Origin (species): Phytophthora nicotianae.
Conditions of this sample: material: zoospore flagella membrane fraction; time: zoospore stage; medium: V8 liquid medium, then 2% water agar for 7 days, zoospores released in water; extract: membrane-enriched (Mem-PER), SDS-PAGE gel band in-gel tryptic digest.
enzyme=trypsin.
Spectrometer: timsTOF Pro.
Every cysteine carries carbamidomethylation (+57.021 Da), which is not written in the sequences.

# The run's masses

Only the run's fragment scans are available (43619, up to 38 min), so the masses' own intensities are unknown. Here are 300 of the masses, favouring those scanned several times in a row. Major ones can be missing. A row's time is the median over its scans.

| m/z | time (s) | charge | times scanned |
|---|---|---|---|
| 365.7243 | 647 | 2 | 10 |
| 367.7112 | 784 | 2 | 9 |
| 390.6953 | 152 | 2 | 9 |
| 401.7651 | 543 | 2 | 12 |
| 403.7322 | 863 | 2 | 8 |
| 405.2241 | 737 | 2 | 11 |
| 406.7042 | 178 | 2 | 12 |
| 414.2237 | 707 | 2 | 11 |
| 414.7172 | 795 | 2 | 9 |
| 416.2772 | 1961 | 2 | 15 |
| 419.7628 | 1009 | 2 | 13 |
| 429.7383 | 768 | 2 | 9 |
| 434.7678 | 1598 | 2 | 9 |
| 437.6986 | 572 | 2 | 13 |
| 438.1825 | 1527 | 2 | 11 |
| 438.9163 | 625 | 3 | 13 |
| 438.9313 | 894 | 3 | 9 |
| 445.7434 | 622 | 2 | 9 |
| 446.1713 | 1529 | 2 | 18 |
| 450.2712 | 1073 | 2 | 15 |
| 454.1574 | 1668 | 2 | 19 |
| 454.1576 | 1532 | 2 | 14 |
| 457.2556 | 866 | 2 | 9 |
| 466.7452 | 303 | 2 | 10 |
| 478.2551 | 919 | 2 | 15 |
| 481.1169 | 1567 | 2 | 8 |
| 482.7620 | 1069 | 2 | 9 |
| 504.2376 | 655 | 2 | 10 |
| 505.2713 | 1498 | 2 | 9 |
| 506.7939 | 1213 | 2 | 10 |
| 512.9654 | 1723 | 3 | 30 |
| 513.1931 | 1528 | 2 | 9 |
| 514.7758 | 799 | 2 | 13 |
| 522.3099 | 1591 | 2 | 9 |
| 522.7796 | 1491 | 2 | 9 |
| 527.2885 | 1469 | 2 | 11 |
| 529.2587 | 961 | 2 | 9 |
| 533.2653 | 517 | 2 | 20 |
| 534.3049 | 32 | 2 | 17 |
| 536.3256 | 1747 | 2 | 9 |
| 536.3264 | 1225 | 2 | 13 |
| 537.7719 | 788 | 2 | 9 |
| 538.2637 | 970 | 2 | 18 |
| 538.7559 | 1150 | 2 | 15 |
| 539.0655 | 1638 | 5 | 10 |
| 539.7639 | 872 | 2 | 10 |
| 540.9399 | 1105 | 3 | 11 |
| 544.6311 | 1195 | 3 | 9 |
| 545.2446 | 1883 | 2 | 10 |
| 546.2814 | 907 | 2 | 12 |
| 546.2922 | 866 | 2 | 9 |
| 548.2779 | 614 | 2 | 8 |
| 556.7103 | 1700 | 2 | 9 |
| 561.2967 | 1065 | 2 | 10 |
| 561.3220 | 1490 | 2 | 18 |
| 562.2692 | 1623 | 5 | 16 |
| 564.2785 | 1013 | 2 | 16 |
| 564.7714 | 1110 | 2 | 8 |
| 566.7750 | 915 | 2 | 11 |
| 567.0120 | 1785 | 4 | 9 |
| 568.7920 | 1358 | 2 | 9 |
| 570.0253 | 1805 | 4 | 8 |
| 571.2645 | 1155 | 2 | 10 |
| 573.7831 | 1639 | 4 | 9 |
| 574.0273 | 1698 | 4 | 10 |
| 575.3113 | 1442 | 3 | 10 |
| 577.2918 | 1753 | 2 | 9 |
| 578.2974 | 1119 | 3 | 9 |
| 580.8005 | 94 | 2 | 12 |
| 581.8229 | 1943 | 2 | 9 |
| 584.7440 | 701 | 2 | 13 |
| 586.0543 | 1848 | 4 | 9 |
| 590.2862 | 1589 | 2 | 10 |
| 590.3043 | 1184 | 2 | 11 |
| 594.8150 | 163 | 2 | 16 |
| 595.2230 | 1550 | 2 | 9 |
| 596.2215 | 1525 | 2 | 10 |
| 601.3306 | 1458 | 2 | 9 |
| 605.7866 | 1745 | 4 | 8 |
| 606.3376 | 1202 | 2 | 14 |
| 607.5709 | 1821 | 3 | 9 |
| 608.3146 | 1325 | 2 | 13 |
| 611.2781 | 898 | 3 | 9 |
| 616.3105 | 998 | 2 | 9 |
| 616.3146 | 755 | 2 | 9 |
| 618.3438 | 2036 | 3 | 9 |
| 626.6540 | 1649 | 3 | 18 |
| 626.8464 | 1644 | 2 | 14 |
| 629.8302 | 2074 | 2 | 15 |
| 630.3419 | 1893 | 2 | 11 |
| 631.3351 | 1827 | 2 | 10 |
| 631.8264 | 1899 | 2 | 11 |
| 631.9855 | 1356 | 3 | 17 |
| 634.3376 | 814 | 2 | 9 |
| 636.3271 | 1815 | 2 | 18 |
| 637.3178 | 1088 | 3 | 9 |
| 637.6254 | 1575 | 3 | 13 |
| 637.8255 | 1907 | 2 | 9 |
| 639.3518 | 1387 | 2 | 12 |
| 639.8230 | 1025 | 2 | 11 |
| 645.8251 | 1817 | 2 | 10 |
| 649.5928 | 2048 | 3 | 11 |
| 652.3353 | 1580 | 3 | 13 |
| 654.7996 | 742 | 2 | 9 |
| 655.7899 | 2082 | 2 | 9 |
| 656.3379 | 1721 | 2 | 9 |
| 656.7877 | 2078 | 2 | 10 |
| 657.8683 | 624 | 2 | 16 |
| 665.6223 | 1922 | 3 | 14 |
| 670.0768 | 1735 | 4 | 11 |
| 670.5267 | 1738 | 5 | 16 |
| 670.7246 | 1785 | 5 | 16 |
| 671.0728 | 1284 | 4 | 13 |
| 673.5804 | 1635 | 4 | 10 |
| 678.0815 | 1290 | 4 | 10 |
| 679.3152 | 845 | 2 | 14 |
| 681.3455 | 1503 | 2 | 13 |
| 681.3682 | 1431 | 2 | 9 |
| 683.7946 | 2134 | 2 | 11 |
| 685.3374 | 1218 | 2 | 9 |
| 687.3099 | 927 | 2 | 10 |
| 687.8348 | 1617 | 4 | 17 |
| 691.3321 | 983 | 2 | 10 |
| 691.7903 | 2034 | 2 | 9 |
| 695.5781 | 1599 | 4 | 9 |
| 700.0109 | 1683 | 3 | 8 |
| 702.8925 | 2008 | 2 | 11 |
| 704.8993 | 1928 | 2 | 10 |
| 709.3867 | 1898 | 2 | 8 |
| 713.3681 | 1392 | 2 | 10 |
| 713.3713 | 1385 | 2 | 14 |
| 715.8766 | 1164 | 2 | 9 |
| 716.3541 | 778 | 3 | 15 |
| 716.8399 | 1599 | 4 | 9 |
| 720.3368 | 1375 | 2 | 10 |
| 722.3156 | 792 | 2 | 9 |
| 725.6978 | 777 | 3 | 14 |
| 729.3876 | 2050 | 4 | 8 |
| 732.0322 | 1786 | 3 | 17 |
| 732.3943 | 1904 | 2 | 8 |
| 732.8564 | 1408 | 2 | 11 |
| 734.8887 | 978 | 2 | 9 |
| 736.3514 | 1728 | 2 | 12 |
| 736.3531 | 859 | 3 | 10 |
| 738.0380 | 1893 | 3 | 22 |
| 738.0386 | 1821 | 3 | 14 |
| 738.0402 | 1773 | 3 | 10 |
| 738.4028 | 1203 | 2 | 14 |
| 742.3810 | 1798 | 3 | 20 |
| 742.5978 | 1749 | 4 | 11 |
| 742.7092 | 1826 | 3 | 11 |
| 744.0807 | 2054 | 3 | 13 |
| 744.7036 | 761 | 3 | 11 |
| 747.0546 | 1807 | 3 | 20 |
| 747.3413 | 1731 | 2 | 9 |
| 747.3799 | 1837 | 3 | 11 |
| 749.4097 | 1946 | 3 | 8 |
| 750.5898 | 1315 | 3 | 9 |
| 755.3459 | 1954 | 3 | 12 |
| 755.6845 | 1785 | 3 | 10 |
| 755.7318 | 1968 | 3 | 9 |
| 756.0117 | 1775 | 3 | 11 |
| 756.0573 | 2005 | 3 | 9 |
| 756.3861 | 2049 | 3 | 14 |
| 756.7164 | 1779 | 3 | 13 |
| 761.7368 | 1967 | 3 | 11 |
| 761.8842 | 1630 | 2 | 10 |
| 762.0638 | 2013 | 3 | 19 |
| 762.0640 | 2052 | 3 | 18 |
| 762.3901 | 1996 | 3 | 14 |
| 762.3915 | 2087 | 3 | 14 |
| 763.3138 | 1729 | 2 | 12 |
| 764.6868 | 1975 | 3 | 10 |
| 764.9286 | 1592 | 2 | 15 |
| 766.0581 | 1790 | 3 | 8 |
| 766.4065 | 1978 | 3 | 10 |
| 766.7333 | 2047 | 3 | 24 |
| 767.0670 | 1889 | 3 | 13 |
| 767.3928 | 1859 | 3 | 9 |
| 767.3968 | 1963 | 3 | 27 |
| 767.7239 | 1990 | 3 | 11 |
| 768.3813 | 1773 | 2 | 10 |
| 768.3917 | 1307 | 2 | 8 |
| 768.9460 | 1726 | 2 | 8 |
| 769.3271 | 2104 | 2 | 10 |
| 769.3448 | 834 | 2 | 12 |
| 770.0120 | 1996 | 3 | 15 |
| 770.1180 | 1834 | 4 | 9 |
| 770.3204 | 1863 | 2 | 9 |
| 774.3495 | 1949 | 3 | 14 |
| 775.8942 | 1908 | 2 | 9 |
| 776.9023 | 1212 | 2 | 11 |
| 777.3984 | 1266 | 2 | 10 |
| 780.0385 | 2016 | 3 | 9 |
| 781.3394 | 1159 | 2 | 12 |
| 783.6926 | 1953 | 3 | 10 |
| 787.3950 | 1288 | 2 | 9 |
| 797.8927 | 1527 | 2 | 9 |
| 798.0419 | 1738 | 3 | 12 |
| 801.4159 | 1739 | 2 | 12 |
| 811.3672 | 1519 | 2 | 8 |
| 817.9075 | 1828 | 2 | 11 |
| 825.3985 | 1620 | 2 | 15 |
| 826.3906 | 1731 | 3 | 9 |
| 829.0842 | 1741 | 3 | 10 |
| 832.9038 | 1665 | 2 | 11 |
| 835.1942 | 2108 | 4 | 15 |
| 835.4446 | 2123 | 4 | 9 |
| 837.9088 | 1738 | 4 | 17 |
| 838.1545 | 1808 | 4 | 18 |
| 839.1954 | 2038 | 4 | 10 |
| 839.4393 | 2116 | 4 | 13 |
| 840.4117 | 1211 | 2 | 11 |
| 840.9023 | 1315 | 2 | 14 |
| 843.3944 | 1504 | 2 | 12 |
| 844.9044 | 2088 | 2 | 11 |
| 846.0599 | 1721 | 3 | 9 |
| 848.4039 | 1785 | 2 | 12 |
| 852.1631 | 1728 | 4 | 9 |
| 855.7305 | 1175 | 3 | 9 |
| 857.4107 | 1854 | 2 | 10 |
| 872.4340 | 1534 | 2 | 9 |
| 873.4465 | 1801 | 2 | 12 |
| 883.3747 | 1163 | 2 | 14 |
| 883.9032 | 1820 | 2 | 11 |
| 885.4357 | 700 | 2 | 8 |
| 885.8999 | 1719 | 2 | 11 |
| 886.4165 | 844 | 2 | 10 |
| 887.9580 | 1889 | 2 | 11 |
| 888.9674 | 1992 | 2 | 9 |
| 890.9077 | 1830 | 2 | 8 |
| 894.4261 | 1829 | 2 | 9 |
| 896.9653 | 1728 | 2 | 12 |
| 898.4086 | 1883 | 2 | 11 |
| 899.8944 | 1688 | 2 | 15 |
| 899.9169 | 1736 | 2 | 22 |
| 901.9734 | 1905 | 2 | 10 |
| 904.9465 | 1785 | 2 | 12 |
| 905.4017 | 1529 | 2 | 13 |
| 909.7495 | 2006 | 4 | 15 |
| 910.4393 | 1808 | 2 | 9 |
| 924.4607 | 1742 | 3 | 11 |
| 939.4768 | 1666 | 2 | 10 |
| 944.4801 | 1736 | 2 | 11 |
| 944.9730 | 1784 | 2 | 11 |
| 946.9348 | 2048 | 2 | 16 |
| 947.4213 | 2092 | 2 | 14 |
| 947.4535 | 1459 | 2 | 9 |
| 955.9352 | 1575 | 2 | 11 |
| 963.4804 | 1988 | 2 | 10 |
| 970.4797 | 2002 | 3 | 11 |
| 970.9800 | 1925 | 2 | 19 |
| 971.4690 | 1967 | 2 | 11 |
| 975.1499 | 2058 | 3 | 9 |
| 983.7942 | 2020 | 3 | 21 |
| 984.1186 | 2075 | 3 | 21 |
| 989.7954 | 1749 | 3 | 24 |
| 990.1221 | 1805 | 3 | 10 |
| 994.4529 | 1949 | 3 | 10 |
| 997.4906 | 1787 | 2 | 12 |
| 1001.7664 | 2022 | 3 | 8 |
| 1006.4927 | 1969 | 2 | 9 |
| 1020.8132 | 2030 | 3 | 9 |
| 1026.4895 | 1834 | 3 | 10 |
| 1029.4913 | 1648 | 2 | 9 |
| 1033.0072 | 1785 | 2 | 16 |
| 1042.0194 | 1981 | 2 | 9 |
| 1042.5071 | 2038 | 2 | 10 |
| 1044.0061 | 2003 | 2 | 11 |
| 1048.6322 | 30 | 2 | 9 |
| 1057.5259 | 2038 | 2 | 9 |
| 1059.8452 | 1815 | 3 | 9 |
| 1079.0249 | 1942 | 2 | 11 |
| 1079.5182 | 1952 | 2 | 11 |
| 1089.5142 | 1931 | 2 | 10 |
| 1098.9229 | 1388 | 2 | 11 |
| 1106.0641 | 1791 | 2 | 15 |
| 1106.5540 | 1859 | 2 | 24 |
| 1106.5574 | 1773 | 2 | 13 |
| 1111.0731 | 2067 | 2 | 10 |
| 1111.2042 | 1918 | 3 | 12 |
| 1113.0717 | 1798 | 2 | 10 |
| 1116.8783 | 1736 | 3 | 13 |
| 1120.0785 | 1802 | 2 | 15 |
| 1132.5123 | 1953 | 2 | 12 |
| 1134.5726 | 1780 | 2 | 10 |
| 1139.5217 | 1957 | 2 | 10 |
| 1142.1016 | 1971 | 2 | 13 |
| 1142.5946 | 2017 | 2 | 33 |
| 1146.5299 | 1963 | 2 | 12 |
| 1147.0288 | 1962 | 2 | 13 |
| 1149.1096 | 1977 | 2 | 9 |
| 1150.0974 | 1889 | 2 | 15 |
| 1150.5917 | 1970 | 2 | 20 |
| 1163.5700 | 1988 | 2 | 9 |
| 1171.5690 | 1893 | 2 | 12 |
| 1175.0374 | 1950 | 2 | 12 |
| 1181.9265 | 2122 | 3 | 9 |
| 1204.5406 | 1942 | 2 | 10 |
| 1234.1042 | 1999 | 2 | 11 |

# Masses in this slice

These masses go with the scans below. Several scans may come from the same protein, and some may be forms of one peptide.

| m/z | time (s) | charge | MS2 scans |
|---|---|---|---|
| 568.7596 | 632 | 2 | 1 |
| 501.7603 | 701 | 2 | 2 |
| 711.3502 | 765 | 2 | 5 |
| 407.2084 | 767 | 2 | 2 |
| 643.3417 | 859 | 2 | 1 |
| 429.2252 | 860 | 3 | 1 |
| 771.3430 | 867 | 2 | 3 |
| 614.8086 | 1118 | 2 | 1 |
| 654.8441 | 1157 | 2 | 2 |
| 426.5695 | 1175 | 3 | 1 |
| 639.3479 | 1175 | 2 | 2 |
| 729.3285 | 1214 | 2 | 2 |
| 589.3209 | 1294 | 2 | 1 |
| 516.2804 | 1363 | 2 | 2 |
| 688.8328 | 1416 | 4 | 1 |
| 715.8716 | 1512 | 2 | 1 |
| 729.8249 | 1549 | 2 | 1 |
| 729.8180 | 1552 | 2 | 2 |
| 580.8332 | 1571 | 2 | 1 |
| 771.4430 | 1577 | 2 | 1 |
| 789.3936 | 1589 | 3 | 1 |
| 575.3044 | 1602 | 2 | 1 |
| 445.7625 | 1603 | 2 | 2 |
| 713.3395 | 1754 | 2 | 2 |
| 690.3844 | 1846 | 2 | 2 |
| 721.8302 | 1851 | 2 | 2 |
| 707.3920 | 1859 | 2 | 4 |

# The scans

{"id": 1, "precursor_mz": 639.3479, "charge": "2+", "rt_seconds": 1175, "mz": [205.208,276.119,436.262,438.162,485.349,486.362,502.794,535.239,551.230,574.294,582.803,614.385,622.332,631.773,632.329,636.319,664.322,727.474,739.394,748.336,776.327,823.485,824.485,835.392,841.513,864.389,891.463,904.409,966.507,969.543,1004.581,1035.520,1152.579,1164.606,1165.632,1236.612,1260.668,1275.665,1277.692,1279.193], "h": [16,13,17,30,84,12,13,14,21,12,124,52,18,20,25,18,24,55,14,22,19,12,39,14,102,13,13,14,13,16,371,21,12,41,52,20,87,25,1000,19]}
Fragment assignments:
- prec, 1277.692
- y8, 1004.581
- y9++, 582.803
- y7, 841.513
- y4, 485.349
- y6, 727.474
- y5, 614.385
- y9, 1164.606
- y7-NH3, 824.485
- b5, 664.322
- b4, 551.230
- b6-NH3, 776.327
- a5, 636.319
- y8++, 502.794
- y9-NH3++, 574.294
Best candidate: LCYNLEPLKK - 0.99
Protein: ADP-ribosylation factor GTPase-activating protein AGD10 (AM587_10008046, A0A0W8BV58)

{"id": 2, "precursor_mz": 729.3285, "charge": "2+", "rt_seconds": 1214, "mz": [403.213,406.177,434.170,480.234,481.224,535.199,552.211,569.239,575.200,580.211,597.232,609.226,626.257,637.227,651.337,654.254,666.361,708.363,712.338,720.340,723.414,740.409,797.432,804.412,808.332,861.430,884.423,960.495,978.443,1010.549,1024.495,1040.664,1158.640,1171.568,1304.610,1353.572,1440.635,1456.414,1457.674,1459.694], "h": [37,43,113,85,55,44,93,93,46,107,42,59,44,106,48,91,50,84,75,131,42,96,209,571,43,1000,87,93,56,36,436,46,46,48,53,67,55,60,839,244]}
Fragment assignments:
- y9, 861.430
- y8, 804.412
- y10, 1024.495
- y9-CH4SO, 797.432
- prec-H2O++, 720.340
- b4, 434.170
- b5-NH3, 580.211
- b6-NH3, 637.227
- y8-CH4SO, 740.409
- a5, 569.239
- y10-CH4SO, 960.495
- b6, 654.254
- y4, 480.234
- b10, 978.443
- y11, 1171.568
- a6, 626.257
- a4, 406.177
- b8, 808.332
- b5, 597.232
Best candidate: NGDFYGPGGIASM[+15.9949]R - 0.90
Protein: WW domain-containing oxidoreductase (AM587_10010599, W2IX49)

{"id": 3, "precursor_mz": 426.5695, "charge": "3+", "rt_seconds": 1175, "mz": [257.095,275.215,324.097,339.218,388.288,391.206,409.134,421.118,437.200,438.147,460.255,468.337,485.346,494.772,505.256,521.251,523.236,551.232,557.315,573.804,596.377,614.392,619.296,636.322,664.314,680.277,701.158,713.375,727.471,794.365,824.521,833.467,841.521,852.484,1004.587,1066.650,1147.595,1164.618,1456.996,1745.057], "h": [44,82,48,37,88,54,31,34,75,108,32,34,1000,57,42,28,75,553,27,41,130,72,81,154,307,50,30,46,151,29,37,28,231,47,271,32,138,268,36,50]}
The same neutral mass as scan 1, at another charge and at about the same time. Recurring here: that scan's b4, b5, y4, y5, y6, y7, y8 and y9.
Fragment assignments:
- y4, 485.346
- b4, 551.232
- b5, 664.314
- y8, 1004.587
- y9, 1164.618
- y7, 841.521
- a5, 636.322
- y6, 727.471
- y9-NH3, 1147.595
- y5-H2O, 596.377
- internal CYN, 438.147
- y3, 388.288
- y2, 275.215
- a4, 523.236
- y5, 614.392
- y9-H2O++, 573.804
Best candidate: LCYNLEPLKK - 0.99
Protein: ADP-ribosylation factor GTPase-activating protein AGD10 (AM587_10008046, A0A0W8BV58)

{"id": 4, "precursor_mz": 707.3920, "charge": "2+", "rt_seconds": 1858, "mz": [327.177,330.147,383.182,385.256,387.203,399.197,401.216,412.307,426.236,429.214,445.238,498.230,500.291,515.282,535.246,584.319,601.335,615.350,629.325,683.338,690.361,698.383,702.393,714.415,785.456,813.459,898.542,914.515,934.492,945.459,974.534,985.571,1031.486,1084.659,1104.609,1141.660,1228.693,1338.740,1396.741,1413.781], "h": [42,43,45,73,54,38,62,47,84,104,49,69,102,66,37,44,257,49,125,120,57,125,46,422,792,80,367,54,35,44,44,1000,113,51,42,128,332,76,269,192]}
Fragment assignments:
- y9, 985.571
- y7, 785.456
- y6, 714.415
- y8, 898.542
- y12, 1228.693
- y5, 601.335
- prec, 1413.781
- y11, 1141.660
- prec-H2O++, 698.383
- b7, 629.325
- b8-NH3, 683.338
- b5, 429.214
- y4, 500.291
- b9, 813.459
- y13-H2O, 1338.740
- y3, 385.256
- b6-H2O, 498.230
- a5, 401.216
- b10, 914.515
- y10, 1084.659
- b4, 330.147
Best candidate: GQSGVSLAITDPLR - 0.99
Protein: Ankyrin repeat domain-containing protein 50 (AM587_10014239, W2LRR3)

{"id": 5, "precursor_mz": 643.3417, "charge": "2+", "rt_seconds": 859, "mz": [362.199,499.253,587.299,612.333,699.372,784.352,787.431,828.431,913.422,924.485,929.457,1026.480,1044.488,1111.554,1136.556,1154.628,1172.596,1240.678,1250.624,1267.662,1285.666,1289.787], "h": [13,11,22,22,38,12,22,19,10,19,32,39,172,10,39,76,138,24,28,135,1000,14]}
Fragment assignments:
- prec, 1285.666
- y9, 1044.488
- y10, 1172.596
- b10-H2O, 1136.556
- y9-H2O, 1026.480
- y6, 699.372
- y8, 929.457
- b5, 587.299
- y5, 612.333
- b7, 787.431
- b8, 924.485
- y3, 362.199
- y4, 499.253
Best candidate: IKDTESLHTEL - 0.99
Protein: ADP-ribosylation factor GTPase-activating protein AGD10 (AM587_10008046, A0A0W8BV58)

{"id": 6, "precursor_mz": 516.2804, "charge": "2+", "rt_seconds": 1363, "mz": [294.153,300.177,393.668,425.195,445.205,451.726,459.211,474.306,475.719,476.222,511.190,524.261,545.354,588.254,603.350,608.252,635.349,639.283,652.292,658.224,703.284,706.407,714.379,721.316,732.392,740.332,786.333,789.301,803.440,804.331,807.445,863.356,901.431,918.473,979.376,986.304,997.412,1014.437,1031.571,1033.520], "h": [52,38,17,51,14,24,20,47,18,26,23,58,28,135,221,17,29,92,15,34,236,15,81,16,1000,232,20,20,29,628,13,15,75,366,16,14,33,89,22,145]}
Fragment assignments:
- y6, 732.392
- y7, 918.473
- y5, 603.350
- y6-H2O, 714.379
- y7-NH3, 901.431
- y4, 474.306
- internal EETV, 459.211
Best candidate: LWEETVVR - 0.98
Protein: WW domain-containing protein (L915_15674, W2G5N5)
Probably co-isolated: DLTDYMM[+15.9949]K, 2+, precursor 516.72. Ions: y4 588.254, b5 608.252, y5 703.284, y6 804.331

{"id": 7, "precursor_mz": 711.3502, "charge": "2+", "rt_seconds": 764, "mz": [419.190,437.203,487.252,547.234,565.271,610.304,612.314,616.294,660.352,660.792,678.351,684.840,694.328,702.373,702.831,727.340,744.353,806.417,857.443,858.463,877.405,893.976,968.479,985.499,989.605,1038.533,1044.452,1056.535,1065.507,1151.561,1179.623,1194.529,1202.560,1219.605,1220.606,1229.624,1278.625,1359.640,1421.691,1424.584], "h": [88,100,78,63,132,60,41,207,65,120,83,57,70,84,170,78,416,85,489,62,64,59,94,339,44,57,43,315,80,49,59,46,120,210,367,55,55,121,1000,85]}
Fragment assignments:
- prec, 1421.691
- y7, 857.443
- y6, 744.353
- y8, 985.499
- y9, 1056.535
- y10, 1219.605
- y5, 616.294
- prec-NH3++, 702.831
- b5, 565.271
- y10-NH3, 1202.560
- b4, 437.203
- y8-NH3, 968.479
- b4-H2O, 419.190
- b7, 806.417
- b6, 678.351
- y4, 487.252
- y6-NH3, 727.340
- y10++, 610.304
- y9-H2O, 1038.533
Best candidate: TTYAQLQEENPK - 0.99
Protein: ADP-ribosylation factor GTPase-activating protein AGD10 (AM587_10008046, A0A0W8BV58)

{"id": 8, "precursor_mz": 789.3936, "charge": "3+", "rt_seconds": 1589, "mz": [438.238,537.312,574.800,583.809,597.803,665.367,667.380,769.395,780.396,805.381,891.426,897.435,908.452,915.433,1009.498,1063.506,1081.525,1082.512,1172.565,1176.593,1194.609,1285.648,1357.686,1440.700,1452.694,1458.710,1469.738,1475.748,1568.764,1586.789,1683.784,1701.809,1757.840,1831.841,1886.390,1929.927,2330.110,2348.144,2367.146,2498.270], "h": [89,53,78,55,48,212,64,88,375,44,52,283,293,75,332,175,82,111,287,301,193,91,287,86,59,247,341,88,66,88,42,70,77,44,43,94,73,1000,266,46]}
Fragment assignments:
- y8, 780.396
- y14, 1469.738
- y10, 1009.498
- b11-H2O, 1176.593
- y9, 908.452
- y11, 1172.565
- b12, 1357.686
- b8, 897.435
- b13, 1458.710
- y7, 665.367
- b11, 1194.609
- b10-H2O, 1063.506
- y12, 1285.648
- y4, 438.238
- b14, 1586.789
- b13-H2O, 1440.700
- b10, 1081.525
- b17++, 915.433
- b15, 1701.809
- b14-H2O, 1568.764
- y14-NH3, 1452.694
- y5, 537.312
- y9-NH3, 891.426
- b11++, 597.803
- b15-H2O, 1683.784
Best candidate: VTEHLSTEPSLYTQDGAVGSFK - 0.90
Protein: Phosphoenolpyruvate carboxykinase (ATP) (AM587_10014422, A0A0W8DW77)

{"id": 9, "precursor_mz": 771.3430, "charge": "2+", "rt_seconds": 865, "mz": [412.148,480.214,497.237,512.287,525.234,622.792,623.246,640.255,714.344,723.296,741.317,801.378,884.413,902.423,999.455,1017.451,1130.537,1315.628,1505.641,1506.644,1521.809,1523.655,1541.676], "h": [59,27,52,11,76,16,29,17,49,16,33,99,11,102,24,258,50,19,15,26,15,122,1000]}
Fragment assignments:
- prec, 1541.676
- y9, 1017.451
- y8, 902.423
- y7, 801.378
- b5, 525.234
- b4, 412.148
- a5, 497.237
- y10, 1130.537
- y6, 714.344
- b7, 741.317
- y9-H2O, 999.455
- y12, 1315.628
- b6, 640.255
- b7-H2O, 723.296
- y11++, 622.792
- y8-H2O, 884.413
- y4, 512.287
Best candidate: [-17.0265]-QDANIDTSSDDIHK - 0.99
Protein: Ankyrin repeat domain-containing protein 50 (AM587_10014239, W2LRR3)

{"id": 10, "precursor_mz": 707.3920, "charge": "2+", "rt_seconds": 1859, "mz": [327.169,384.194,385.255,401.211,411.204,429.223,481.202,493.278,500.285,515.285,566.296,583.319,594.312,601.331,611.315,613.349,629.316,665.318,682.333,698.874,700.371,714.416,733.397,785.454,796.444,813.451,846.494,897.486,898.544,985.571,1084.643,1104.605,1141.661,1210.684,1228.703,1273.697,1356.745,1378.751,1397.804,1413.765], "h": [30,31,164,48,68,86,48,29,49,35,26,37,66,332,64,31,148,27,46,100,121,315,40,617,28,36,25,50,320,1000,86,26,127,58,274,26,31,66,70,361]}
Same precursor as scan 4 and at about the same time. The peaks in common include scan 4's y5, y6, y7, y8, y9, y10, y11 and y12.
Fragment assignments:
- y9, 985.571
- y7, 785.454
- prec, 1413.765
- y5, 601.331
- y8, 898.544
- y6, 714.416
- y12, 1228.703
- y3, 385.255
- b7, 629.316
- y11, 1141.661
- b8, 700.371
- prec-NH3++, 698.874
- y10, 1084.643
- b5-H2O, 411.204
- b7-H2O, 611.315
- y12-H2O, 1210.684
- y4, 500.285
- y5-H2O, 583.319
- b9, 813.451
- y13, 1356.745
- y9++, 493.278
Best candidate: GQSGVSLAITDPLR - 0.99
Protein: Ankyrin repeat domain-containing protein 50 (AM587_10014239, W2LRR3)

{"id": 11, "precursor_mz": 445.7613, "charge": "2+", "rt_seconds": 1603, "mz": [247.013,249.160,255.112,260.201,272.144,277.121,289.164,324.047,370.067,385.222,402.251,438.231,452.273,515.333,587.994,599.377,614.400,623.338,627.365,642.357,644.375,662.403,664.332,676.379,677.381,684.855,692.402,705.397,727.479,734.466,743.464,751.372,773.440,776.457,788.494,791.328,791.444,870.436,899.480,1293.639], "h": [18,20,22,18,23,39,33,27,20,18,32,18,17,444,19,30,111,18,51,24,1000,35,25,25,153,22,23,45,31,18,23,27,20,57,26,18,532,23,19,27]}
Fragment assignments:
- y5, 644.375
- y6, 791.444
- y4, 515.333
- internal FE, 277.121
- y2, 289.164
- y3, 402.251
- y6-H2O, 773.440
- y3-NH3, 385.222
Best candidate: VFELLNR - 0.98
Protein: ATP-binding cassette sub-family B member 10 (L917_11656, W2KW73)

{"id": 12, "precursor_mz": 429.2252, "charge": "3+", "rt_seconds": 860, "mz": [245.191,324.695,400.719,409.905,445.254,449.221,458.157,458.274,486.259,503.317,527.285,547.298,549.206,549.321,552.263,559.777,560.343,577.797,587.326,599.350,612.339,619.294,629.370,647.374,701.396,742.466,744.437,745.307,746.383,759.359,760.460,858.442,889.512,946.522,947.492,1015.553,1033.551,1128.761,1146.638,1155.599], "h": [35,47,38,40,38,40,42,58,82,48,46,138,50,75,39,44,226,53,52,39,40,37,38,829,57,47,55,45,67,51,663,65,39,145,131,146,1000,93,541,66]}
Fragment assignments:
- b10++, 577.797
- y5, 612.339
Best candidate: IKDTESLHTEL - 0.60; else anything else - 0.40
Protein: ADP-ribosylation factor GTPase-activating protein AGD10 (AM587_10008046, A0A0W8BV58), if the peptide is right

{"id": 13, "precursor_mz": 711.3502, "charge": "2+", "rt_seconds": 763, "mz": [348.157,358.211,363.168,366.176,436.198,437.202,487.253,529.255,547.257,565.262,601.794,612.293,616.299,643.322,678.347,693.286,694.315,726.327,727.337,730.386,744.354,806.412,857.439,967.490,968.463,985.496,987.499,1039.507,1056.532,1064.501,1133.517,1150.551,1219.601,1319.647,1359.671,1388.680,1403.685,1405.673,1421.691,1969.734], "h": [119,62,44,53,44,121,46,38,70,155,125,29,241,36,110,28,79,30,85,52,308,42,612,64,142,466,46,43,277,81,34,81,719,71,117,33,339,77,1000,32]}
Same precursor as scan 7 and at about the same time. Shared peaks include that scan's b7, y4, y5, y6, y7, y8, y9 and y10.
Fragment assignments:
- prec, 1421.691
- y10, 1219.601
- y7, 857.439
- y8, 985.496
- y6, 744.354
- y9, 1056.532
- y5, 616.299
- b5, 565.262
- y8-NH3, 968.463
- y10-NH3++, 601.794
- b4, 437.202
- b3-H2O, 348.157
- b6, 678.347
- y6-NH3, 727.337
- b9, 1064.501
- b5-H2O, 547.257
- y8-H2O, 967.490
- y3, 358.211
- y4, 487.253
- internal YAQ, 363.168
- y9-NH3, 1039.507
- b7, 806.412
Best candidate: TTYAQLQEENPK - 0.99
Protein: ADP-ribosylation factor GTPase-activating protein AGD10 (AM587_10008046, A0A0W8BV58)

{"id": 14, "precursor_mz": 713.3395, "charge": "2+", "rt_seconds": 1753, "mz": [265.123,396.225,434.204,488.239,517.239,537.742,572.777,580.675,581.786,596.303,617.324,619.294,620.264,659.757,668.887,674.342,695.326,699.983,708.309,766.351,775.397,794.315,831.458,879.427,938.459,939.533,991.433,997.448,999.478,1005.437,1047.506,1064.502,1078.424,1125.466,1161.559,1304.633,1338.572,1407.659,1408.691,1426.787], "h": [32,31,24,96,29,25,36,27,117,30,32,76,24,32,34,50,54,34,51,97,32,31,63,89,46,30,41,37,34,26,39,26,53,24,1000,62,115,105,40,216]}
Fragment assignments:
- y10, 1161.559
- y6, 766.351
- y4, 488.239
- y7, 879.427
- internal PGQLFM, 674.342
- b8, 938.459
- y9-NH3, 1047.506
- y10-NH3++, 572.777
- b2, 265.123
- internal PGQL, 396.225
- y9, 1064.502
Best candidate: YTPGQLFMPEDK - 0.90
Protein: WW domain-containing oxidoreductase (AM587_10010599, W2IX49)

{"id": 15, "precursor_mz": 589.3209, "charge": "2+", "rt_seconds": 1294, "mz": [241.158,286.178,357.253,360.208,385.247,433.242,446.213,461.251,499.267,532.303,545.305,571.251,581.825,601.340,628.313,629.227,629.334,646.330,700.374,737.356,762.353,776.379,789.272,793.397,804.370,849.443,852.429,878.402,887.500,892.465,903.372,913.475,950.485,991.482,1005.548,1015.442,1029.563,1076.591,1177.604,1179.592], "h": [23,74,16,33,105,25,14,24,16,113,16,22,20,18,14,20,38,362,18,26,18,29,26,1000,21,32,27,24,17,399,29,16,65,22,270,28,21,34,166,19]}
Fragment assignments:
- y8, 793.397
- y9, 892.465
- y7, 646.330
- y10, 1005.548
- b4, 385.247
- b3, 286.178
- b6-NH3, 629.334
- y11, 1076.591
- y4, 360.208
- y8-NH3, 776.379
- y5, 461.251
- b7-NH3, 700.374
- a4, 357.253
- y7-H2O, 628.313
Best candidate: TALVFNATGAGR - 0.99
Protein: Phosphoenolpyruvate carboxykinase (ATP) (AM587_10014422, A0A0W8DW77)

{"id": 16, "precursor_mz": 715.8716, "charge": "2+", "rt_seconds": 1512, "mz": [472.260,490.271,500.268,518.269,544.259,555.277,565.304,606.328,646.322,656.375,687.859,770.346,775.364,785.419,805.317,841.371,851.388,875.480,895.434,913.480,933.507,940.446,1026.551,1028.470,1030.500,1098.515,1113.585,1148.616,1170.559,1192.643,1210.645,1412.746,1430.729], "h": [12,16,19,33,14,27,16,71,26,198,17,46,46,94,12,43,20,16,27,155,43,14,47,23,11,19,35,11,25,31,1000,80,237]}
Fragment assignments:
- y11, 1210.645
- prec, 1430.729
- y6, 656.375
- y8, 913.480
- y7, 785.419
- y9, 1026.551
- b7, 775.364
- y10, 1113.585
- b5, 518.269
- y11-H2O, 1192.643
- internal PSLQE, 555.277
- b6, 646.322
- a5, 490.271
Best candidate: GYPSLQEPAEIAR - 0.99
Protein: WW domain-containing oxidoreductase (AM587_10010599, W2IX49)

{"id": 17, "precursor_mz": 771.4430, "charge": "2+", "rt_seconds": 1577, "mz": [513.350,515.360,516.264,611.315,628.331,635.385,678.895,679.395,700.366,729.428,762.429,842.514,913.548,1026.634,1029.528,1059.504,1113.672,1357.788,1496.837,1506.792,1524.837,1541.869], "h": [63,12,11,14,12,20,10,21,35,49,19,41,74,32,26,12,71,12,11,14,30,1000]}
Compared with scan 4, this peptide measures about 128.10 Da heavier. Moved by the same mass: scan 4's y3 to 513.350 (y4 here), y5 to 729.428 (y6 here), y6 to 842.514 (y7 here), y7 to 913.548 (y8 here), y8 to 1026.634 (y9 here).
Fragment assignments:
- prec, 1541.869
- y8, 913.548
- y10, 1113.672
- y4, 513.350
- y6, 729.428
- y7, 842.514
- b8, 700.366
- y9, 1026.634
- b11, 1029.528
- y12++, 635.385
- prec-H2O++, 762.429
- b7-H2O, 611.315
- y13++, 678.895
Best candidate: GQSGVSLAITDPLRK - 0.99
Protein: Ankyrin repeat domain-containing protein 50 (AM587_10014239, W2LRR3)

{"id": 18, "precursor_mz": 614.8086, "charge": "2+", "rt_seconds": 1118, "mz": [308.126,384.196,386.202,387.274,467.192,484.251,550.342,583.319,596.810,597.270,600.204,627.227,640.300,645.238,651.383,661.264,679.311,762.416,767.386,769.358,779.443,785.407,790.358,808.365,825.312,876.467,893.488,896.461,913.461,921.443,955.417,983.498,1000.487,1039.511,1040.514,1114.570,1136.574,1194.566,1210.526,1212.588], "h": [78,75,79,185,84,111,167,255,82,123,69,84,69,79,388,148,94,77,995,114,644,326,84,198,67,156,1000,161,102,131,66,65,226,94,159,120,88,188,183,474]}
Fragment assignments:
- y7, 893.488
- y6, 779.443
- y5, 651.383
- y3, 387.274
- y4, 550.342
- y7-NH3, 876.467
- b6-H2O, 661.264
- y8-NH3, 1039.511
- a3, 308.126
- y6-NH3, 762.416
- b7-NH3, 825.312
- b8, 955.417
Best candidate: DGYNQTYIVR - 0.99
Protein: Uncharacterized protein (AM587_10011778, A0A0W8CZ14)

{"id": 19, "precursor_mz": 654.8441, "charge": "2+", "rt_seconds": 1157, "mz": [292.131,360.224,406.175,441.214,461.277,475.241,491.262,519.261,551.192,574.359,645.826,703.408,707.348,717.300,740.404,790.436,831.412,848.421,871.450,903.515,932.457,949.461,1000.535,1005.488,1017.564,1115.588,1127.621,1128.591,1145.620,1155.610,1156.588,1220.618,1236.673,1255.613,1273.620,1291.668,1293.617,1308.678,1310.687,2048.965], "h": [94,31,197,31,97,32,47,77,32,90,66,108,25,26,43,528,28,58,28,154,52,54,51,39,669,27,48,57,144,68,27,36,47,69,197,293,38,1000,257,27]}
Fragment assignments:
- y9, 1017.564
- y7, 790.436
- b3, 406.175
- y8, 903.515
- y10, 1145.620
- y6, 703.408
- y4, 461.277
- b2, 292.131
- y5, 574.359
- b4, 519.261
- b7, 848.421
- y10-NH3, 1128.591
- b8, 949.461
- b8-NH3, 932.457
- y9-NH3, 1000.535
- y10-H2O, 1127.621
- a4, 491.262
- y3, 360.224
Best candidate: YQNISELTVNK - 0.99
Protein: WW domain-containing protein (L915_15674, W2G5N5)

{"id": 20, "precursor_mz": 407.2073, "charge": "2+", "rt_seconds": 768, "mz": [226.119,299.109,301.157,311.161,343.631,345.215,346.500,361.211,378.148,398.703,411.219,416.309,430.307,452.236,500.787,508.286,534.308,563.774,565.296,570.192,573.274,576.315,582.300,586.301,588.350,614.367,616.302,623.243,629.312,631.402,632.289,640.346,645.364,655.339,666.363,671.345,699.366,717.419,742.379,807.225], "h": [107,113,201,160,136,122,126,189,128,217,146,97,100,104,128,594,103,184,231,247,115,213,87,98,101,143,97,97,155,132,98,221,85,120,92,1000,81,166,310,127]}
Fragment assignments:
- y5, 671.345
- y4, 508.286
- y6, 742.379
- prec-NH3++, 398.703
- y3, 361.211
Best candidate: AAYFVDK - 0.90
Protein: Phosphoenolpyruvate carboxykinase (ATP) (AM587_10014422, A0A0W8DW77)

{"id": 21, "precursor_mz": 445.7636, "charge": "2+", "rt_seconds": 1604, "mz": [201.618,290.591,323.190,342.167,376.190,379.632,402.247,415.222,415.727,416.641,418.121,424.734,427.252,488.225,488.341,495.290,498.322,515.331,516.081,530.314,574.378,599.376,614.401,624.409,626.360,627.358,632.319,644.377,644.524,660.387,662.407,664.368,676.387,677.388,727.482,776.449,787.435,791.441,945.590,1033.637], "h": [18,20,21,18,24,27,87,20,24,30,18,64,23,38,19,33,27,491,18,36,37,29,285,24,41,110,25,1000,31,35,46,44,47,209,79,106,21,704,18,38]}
The same precursor as scan 11 and at about the same time. Shared peaks include that scan's y3, y4, y5 and y6.
Fragment assignments:
- y5, 644.377
- y6, 791.441
- y4, 515.331
- y5-NH3, 627.358
- y3, 402.247
- y5-H2O, 626.360
- b3, 376.190
Best candidate: VFELLNR - 0.95
Protein: ATP-binding cassette sub-family B member 10 (L917_11656, W2KW73)

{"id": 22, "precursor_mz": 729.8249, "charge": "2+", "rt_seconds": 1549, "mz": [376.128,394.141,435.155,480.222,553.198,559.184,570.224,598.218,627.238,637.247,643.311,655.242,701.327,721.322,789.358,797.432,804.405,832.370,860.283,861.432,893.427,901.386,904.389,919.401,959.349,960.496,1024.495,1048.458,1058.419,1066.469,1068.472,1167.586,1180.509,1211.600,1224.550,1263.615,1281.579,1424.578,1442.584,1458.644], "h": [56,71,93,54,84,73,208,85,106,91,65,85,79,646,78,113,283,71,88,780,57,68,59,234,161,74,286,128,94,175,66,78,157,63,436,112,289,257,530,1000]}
Compared with scan 2, this peptide measures about 0.99 Da heavier. Recurring here: that scan's y4, y8, y9 and y10. Moved by the same mass: scan 2's b4 to 435.155, b5 to 598.218, b6 to 655.242.
Fragment assignments:
- prec, 1458.644
- y9, 861.432
- prec-NH3++, 721.322
- y10, 1024.495
- y8, 804.405
- a5, 570.224
- y9-CH4SO, 797.432
- b4, 435.155
- b5, 598.218
- b6, 655.242
- y10-CH4SO, 960.496
- y4, 480.222
Best candidate: N[+0.9840]GDFYGPGGIASM[+15.9949]R - 0.60; else N[+0.9840]GDFYGP[+15.9949]GGIASMR - 0.05; else anything else - 0.35
Protein: WW domain-containing oxidoreductase (AM587_10010599, W2IX49), if the peptide is right

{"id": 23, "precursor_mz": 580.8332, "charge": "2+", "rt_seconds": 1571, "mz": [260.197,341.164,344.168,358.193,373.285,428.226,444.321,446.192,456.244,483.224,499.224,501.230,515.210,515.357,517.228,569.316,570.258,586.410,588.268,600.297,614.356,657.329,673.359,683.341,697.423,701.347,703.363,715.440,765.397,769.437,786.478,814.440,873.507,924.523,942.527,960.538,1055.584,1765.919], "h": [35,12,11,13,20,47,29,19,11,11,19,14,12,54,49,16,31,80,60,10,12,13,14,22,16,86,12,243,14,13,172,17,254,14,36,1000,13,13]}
Fragment assignments:
- y10, 960.538
- y9, 873.507
- y7, 715.440
- y8, 786.478
- y5, 515.357
- y10-H2O, 942.527
- y2, 260.197
- y4, 444.321
- y3, 373.285
- y7-H2O, 697.423
Best candidate: SISSAEAAALLK - 0.99
Protein: Phosphoenolpyruvate carboxykinase (ATP) (AM587_10014422, A0A0W8DW77)

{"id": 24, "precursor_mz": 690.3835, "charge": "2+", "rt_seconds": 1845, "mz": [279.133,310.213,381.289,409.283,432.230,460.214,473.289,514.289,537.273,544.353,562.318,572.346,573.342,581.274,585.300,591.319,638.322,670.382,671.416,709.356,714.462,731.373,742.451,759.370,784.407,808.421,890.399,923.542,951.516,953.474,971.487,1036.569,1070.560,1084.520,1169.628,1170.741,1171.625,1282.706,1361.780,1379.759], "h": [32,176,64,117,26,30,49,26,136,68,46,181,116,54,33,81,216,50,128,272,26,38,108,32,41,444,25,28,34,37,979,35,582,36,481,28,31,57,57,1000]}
Fragment assignments:
- prec, 1379.759
- y9, 971.487
- y10, 1070.560
- y11, 1169.628
- y8, 808.421
- y7, 709.356
- y6, 638.322
- b5, 572.346
- b3, 310.213
- y5, 537.273
- b6, 671.416
- b4, 409.283
- b7, 742.451
- a5, 544.353
- a4, 381.289
- y12, 1282.706
- y9-H2O, 953.474
- a7, 714.462
Best candidate: PIVVYVATGGEFK - 0.99
Protein: Phosphoenolpyruvate carboxykinase (ATP) (AM587_10014422, A0A0W8DW77)

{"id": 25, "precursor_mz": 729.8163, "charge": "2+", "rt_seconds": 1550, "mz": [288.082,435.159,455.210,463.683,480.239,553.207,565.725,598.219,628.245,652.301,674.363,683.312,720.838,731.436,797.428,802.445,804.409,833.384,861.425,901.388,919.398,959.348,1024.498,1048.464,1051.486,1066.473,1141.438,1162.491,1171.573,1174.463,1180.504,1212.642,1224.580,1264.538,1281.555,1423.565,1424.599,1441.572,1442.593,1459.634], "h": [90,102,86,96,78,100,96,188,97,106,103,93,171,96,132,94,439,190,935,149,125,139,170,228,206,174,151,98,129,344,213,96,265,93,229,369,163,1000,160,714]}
Fragment assignments:
- y9, 861.425
- y8, 804.409
- b11-H2O, 1048.464
- b5, 598.219
- b11, 1066.473
- y10, 1024.498
- y11, 1171.573
- b4, 435.159
- b3, 288.082
Best candidate: N[+0.9840]GDFYGP[+15.9949]GGIASMR - 0.30; else N[+0.9840]GDFYGPGGIASM[+15.9949]R - 0.25; else anything else - 0.45
Protein: WW domain-containing oxidoreductase (AM587_10010599, W2IX49), if the peptide is right

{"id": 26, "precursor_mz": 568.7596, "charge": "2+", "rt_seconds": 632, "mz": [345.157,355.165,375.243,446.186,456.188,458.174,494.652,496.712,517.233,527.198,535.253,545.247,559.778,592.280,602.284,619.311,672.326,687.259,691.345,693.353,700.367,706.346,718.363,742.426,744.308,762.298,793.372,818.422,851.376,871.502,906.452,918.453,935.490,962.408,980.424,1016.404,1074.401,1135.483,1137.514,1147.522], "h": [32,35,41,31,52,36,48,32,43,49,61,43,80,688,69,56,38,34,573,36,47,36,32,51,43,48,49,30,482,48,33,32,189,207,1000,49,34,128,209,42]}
Fragment assignments:
- y8, 980.424
- y5, 592.280
- y6, 691.345
- y7, 851.376
- y8-H2O, 962.408
- y4, 535.253
- b7, 762.298
- b5, 545.247
Best candidate: GVECVGCVEK - 0.99
Protein: ADP-ribosylation factor GTPase-activating protein AGD10 (AM587_10008046, A0A0W8BV58)

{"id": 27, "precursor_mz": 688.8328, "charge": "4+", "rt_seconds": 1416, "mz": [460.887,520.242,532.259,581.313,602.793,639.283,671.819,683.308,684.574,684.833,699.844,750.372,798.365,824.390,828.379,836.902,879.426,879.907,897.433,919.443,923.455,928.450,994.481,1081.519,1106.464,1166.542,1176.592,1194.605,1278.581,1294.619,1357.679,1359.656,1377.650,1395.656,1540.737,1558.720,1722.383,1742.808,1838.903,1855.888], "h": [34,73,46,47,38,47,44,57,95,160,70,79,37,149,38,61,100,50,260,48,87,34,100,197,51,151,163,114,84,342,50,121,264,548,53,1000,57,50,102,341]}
Against scan 8, the neutral mass is about 386.14 Da heavier. Recurring here: that scan's b8, b10, b11 and b12. Shifted by that mass: that scan's y4 to 824.390 (y7 here), y5 to 923.455 (y8 here), y8 to 1166.542 (y11 here), y9 to 1294.619 (y12 here), y10 to 1395.656 (y13 here).
Fragment assignments:
- y14, 1558.720
- y13, 1395.656
- y12, 1294.619
- y17, 1855.888
- y13-H2O, 1377.650
- b8, 897.433
- b10, 1081.519
- b11-H2O, 1176.592
- y11, 1166.542
- y7, 824.390
- b11, 1194.605
- b9, 994.481
- b8-H2O, 879.426
- prec-NH3++++, 684.574
- y8, 923.455
- b7-H2O, 750.372
- y14+++, 520.242
- b16++, 879.907
- b12, 1357.679
- y17-H2O++, 919.443
- y12-NH3++, 639.283
- b10-H2O++, 532.259
- y17++, 928.450
Best candidate: VTEHLSTEPSLYTQDGAVGSFKDDR - 0.90
Protein: Phosphoenolpyruvate carboxykinase (ATP) (AM587_10014422, A0A0W8DW77)

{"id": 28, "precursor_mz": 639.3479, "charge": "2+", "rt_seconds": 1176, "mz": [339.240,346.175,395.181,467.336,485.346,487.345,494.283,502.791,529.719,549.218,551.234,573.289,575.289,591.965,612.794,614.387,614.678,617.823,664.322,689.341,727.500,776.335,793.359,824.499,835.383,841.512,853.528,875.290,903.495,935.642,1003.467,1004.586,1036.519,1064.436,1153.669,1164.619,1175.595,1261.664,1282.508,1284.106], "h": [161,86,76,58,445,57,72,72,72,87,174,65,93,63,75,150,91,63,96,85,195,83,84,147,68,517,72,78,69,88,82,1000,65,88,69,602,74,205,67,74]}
The same precursor as scan 1 and at about the same time. Shared peaks include that scan's b4, b5, y4, y5, y7, y8, y8++ and y9.
Fragment assignments:
- y8, 1004.586
- y9, 1164.619
- y7, 841.512
- y4, 485.346
- b4, 551.234
- internal PLK, 339.240
- y5, 614.387
- y7-NH3, 824.499
- b5, 664.322
- b6, 793.359
- b6-NH3, 776.335
- y8++, 502.791
- y8-NH3++, 494.283
- y4-H2O, 467.336
Best candidate: LCYNLEPLKK - 0.99
Protein: ADP-ribosylation factor GTPase-activating protein AGD10 (AM587_10008046, A0A0W8BV58)

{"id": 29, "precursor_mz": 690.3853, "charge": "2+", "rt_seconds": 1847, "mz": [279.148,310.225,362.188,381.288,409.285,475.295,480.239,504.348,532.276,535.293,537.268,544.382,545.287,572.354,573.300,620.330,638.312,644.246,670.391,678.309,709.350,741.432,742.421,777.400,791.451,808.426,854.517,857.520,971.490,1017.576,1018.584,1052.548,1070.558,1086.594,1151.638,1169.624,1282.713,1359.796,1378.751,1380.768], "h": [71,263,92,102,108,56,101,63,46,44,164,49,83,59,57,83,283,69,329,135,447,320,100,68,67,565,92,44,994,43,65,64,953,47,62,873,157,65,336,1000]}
The same precursor as scan 24 and at about the same time. Shared peaks include that scan's y5, y6, y7, y8, y9, y10, y11 and y12.
Fragment assignments:
- y9, 971.490
- y10, 1070.558
- y11, 1169.624
- y8, 808.426
- y7, 709.350
- y6, 638.312
- y5, 537.268
- y12, 1282.713
- b4, 409.285
- a4, 381.288
- y4, 480.239
- y10-H2O, 1052.548
- y11-H2O, 1151.638
- b5, 572.354
- internal IVVY, 475.295
- b11, 1086.594
Best candidate: PIVVYVATGGEFK - 0.99
Protein: Phosphoenolpyruvate carboxykinase (ATP) (AM587_10014422, A0A0W8DW77)

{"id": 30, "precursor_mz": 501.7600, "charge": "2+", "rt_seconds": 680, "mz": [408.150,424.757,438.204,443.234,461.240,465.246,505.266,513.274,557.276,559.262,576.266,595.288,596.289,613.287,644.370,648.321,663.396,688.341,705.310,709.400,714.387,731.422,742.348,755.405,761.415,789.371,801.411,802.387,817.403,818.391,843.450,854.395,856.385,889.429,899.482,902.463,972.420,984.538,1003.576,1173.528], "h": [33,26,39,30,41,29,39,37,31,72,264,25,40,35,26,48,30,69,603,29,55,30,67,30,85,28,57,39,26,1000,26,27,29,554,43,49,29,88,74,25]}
Fragment assignments:
- y7, 818.391
- y6, 705.310
- y8, 889.429
- y5, 576.266
- y4, 461.240
- y4-H2O, 443.234
Best candidate: LALEDEQGK - 0.99
Protein: WW domain-containing protein (L915_15674, W2G5N5)

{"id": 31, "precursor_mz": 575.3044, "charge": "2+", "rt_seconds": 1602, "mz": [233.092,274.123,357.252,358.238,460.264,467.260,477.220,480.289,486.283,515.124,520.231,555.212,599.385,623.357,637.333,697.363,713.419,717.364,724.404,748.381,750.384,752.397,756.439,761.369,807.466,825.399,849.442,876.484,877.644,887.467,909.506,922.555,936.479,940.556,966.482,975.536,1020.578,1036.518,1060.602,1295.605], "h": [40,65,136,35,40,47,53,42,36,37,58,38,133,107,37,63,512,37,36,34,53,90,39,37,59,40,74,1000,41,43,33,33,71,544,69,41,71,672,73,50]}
Compared with scan 1, the neutral mass is about 128.09 Da lighter. Shifted by that mass: scan 1's y4 to 357.252 (y3 here), y6 to 599.385 (y5 here), y7 to 713.419 (y6 here), y8 to 876.484 (y7 here), y9 to 1036.518 (y8 here).
Fragment assignments:
- y7, 876.484
- y8, 1036.518
- y6, 713.419
- y3, 357.252
- y5, 599.385
- b2, 274.123
Best candidate: LCYNLEPLK - 0.99
Protein: ADP-ribosylation factor GTPase-activating protein AGD10 (AM587_10008046, A0A0W8BV58)

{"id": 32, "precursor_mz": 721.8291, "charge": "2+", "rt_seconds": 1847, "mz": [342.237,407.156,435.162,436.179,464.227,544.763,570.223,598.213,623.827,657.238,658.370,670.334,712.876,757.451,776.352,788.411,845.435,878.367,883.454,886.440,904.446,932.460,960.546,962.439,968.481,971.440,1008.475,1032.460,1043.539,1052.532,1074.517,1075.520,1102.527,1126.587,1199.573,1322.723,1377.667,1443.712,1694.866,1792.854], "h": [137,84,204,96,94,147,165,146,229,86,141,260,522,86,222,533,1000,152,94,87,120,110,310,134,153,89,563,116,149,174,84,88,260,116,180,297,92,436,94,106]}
Fragment assignments:
- y9, 845.435
- y10, 1008.475
- y8, 788.411
- b5, 598.213
- b11-H2O, 1032.460
- y4, 464.227
Best candidate: N[+0.9840]GDFYGPGGIASMR - 0.70; else anything else - 0.30
Protein: WW domain-containing oxidoreductase (AM587_10010599, W2IX49), if the peptide is right

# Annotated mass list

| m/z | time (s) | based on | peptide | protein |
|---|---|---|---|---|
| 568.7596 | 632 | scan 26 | GVECVGCVEK | ADP-ribosylation factor GTPase-activating protein AGD10 (A0A0W8BV58) |
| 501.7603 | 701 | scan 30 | LALEDEQGK | WW domain-containing protein (W2G5N5) |
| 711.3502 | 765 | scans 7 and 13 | TTYAQLQEENPK | ADP-ribosylation factor GTPase-activating protein AGD10 (A0A0W8BV58) |
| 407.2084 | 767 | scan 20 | AAYFVDK | Phosphoenolpyruvate carboxykinase (ATP) (A0A0W8DW77) |
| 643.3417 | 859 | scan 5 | IKDTESLHTEL | ADP-ribosylation factor GTPase-activating protein AGD10 (A0A0W8BV58) |
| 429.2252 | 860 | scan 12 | IKDTESLHTEL (uncertain) | ADP-ribosylation factor GTPase-activating protein AGD10 (A0A0W8BV58), if the peptide is right |
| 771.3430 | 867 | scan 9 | [-17.0265]-QDANIDTSSDDIHK | Ankyrin repeat domain-containing protein 50 (W2LRR3) |
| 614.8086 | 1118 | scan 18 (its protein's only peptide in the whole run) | DGYNQTYIVR | Uncharacterized protein (A0A0W8CZ14) (rests on one peptide) |
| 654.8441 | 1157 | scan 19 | YQNISELTVNK | WW domain-containing protein (W2G5N5) |
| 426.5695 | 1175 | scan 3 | LCYNLEPLKK | ADP-ribosylation factor GTPase-activating protein AGD10 (A0A0W8BV58) |
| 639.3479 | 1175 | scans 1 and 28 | LCYNLEPLKK | ADP-ribosylation factor GTPase-activating protein AGD10 (A0A0W8BV58) |
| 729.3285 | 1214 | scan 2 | NGDFYGPGGIASM[+15.9949]R | WW domain-containing oxidoreductase (W2IX49) |
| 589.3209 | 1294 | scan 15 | TALVFNATGAGR | Phosphoenolpyruvate carboxykinase (ATP) (A0A0W8DW77) |
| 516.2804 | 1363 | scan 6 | LWEETVVR | WW domain-containing protein (W2G5N5) |
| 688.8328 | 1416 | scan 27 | VTEHLSTEPSLYTQDGAVGSFKDDR | Phosphoenolpyruvate carboxykinase (ATP) (A0A0W8DW77) |
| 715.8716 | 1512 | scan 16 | GYPSLQEPAEIAR | WW domain-containing oxidoreductase (W2IX49) |
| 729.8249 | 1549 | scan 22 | N[+0.9840]GDFYGPGGIASM[+15.9949]R (uncertain) | WW domain-containing oxidoreductase (W2IX49), if the peptide is right |
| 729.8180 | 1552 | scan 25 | N[+0.9840]GDFYGP[+15.9949]GGIASMR (only a guess) | WW domain-containing oxidoreductase (W2IX49), if the peptide is right |
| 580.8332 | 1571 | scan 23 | SISSAEAAALLK | Phosphoenolpyruvate carboxykinase (ATP) (A0A0W8DW77) |
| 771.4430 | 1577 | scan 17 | GQSGVSLAITDPLRK | Ankyrin repeat domain-containing protein 50 (W2LRR3) |
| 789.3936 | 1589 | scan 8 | VTEHLSTEPSLYTQDGAVGSFK | Phosphoenolpyruvate carboxykinase (ATP) (A0A0W8DW77) |
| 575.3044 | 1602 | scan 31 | LCYNLEPLK | ADP-ribosylation factor GTPase-activating protein AGD10 (A0A0W8BV58) |
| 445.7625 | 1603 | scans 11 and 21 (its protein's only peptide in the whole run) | VFELLNR | ATP-binding cassette sub-family B member 10 (W2KW73) (rests on one peptide) |
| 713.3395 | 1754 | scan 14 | YTPGQLFMPEDK | WW domain-containing oxidoreductase (W2IX49) |
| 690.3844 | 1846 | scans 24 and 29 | PIVVYVATGGEFK | Phosphoenolpyruvate carboxykinase (ATP) (A0A0W8DW77) |
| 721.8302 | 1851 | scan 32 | N[+0.9840]GDFYGPGGIASMR (uncertain) | WW domain-containing oxidoreductase (W2IX49), if the peptide is right |
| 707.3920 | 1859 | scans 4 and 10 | GQSGVSLAITDPLR | Ankyrin repeat domain-containing protein 50 (W2LRR3) |

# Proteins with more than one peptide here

- Scans 1, 3, 5, 7, 13, 26, 28 and 31: 5 peptides of ADP-ribosylation factor GTPase-activating protein AGD10 (AM587_10008046, A0A0W8BV58). These scans cover residues 447-458, 484-493, 550-559 and 566-576 of its 576 residues. Scan 12 may belong here too.
- Scans 2, 14 and 16: 3 peptides of WW domain-containing oxidoreductase (AM587_10010599, W2IX49). These scans cover residues 177-188 and 280-306 of its 329 residues. Scans 22, 25 and 32 may belong here too.
- Scans 4, 9, 10 and 17: 3 peptides of Ankyrin repeat domain-containing protein 50 (AM587_10014239, W2LRR3). These scans cover residues 55-69 and 73-86 of its 207 residues.
- Scans 6, 19 and 30: 3 peptides of WW domain-containing protein (L915_15674, W2G5N5). These scans cover residues 160-168, 178-185 and 188-198 of its 342 residues.
- Scans 8, 15, 20, 23, 24, 27 and 29: 6 peptides of Phosphoenolpyruvate carboxykinase (ATP) (AM587_10014422, A0A0W8DW77). These scans cover residues 107-131, 164-176, 242-253, 317-323 and 330-341 of its 379 residues.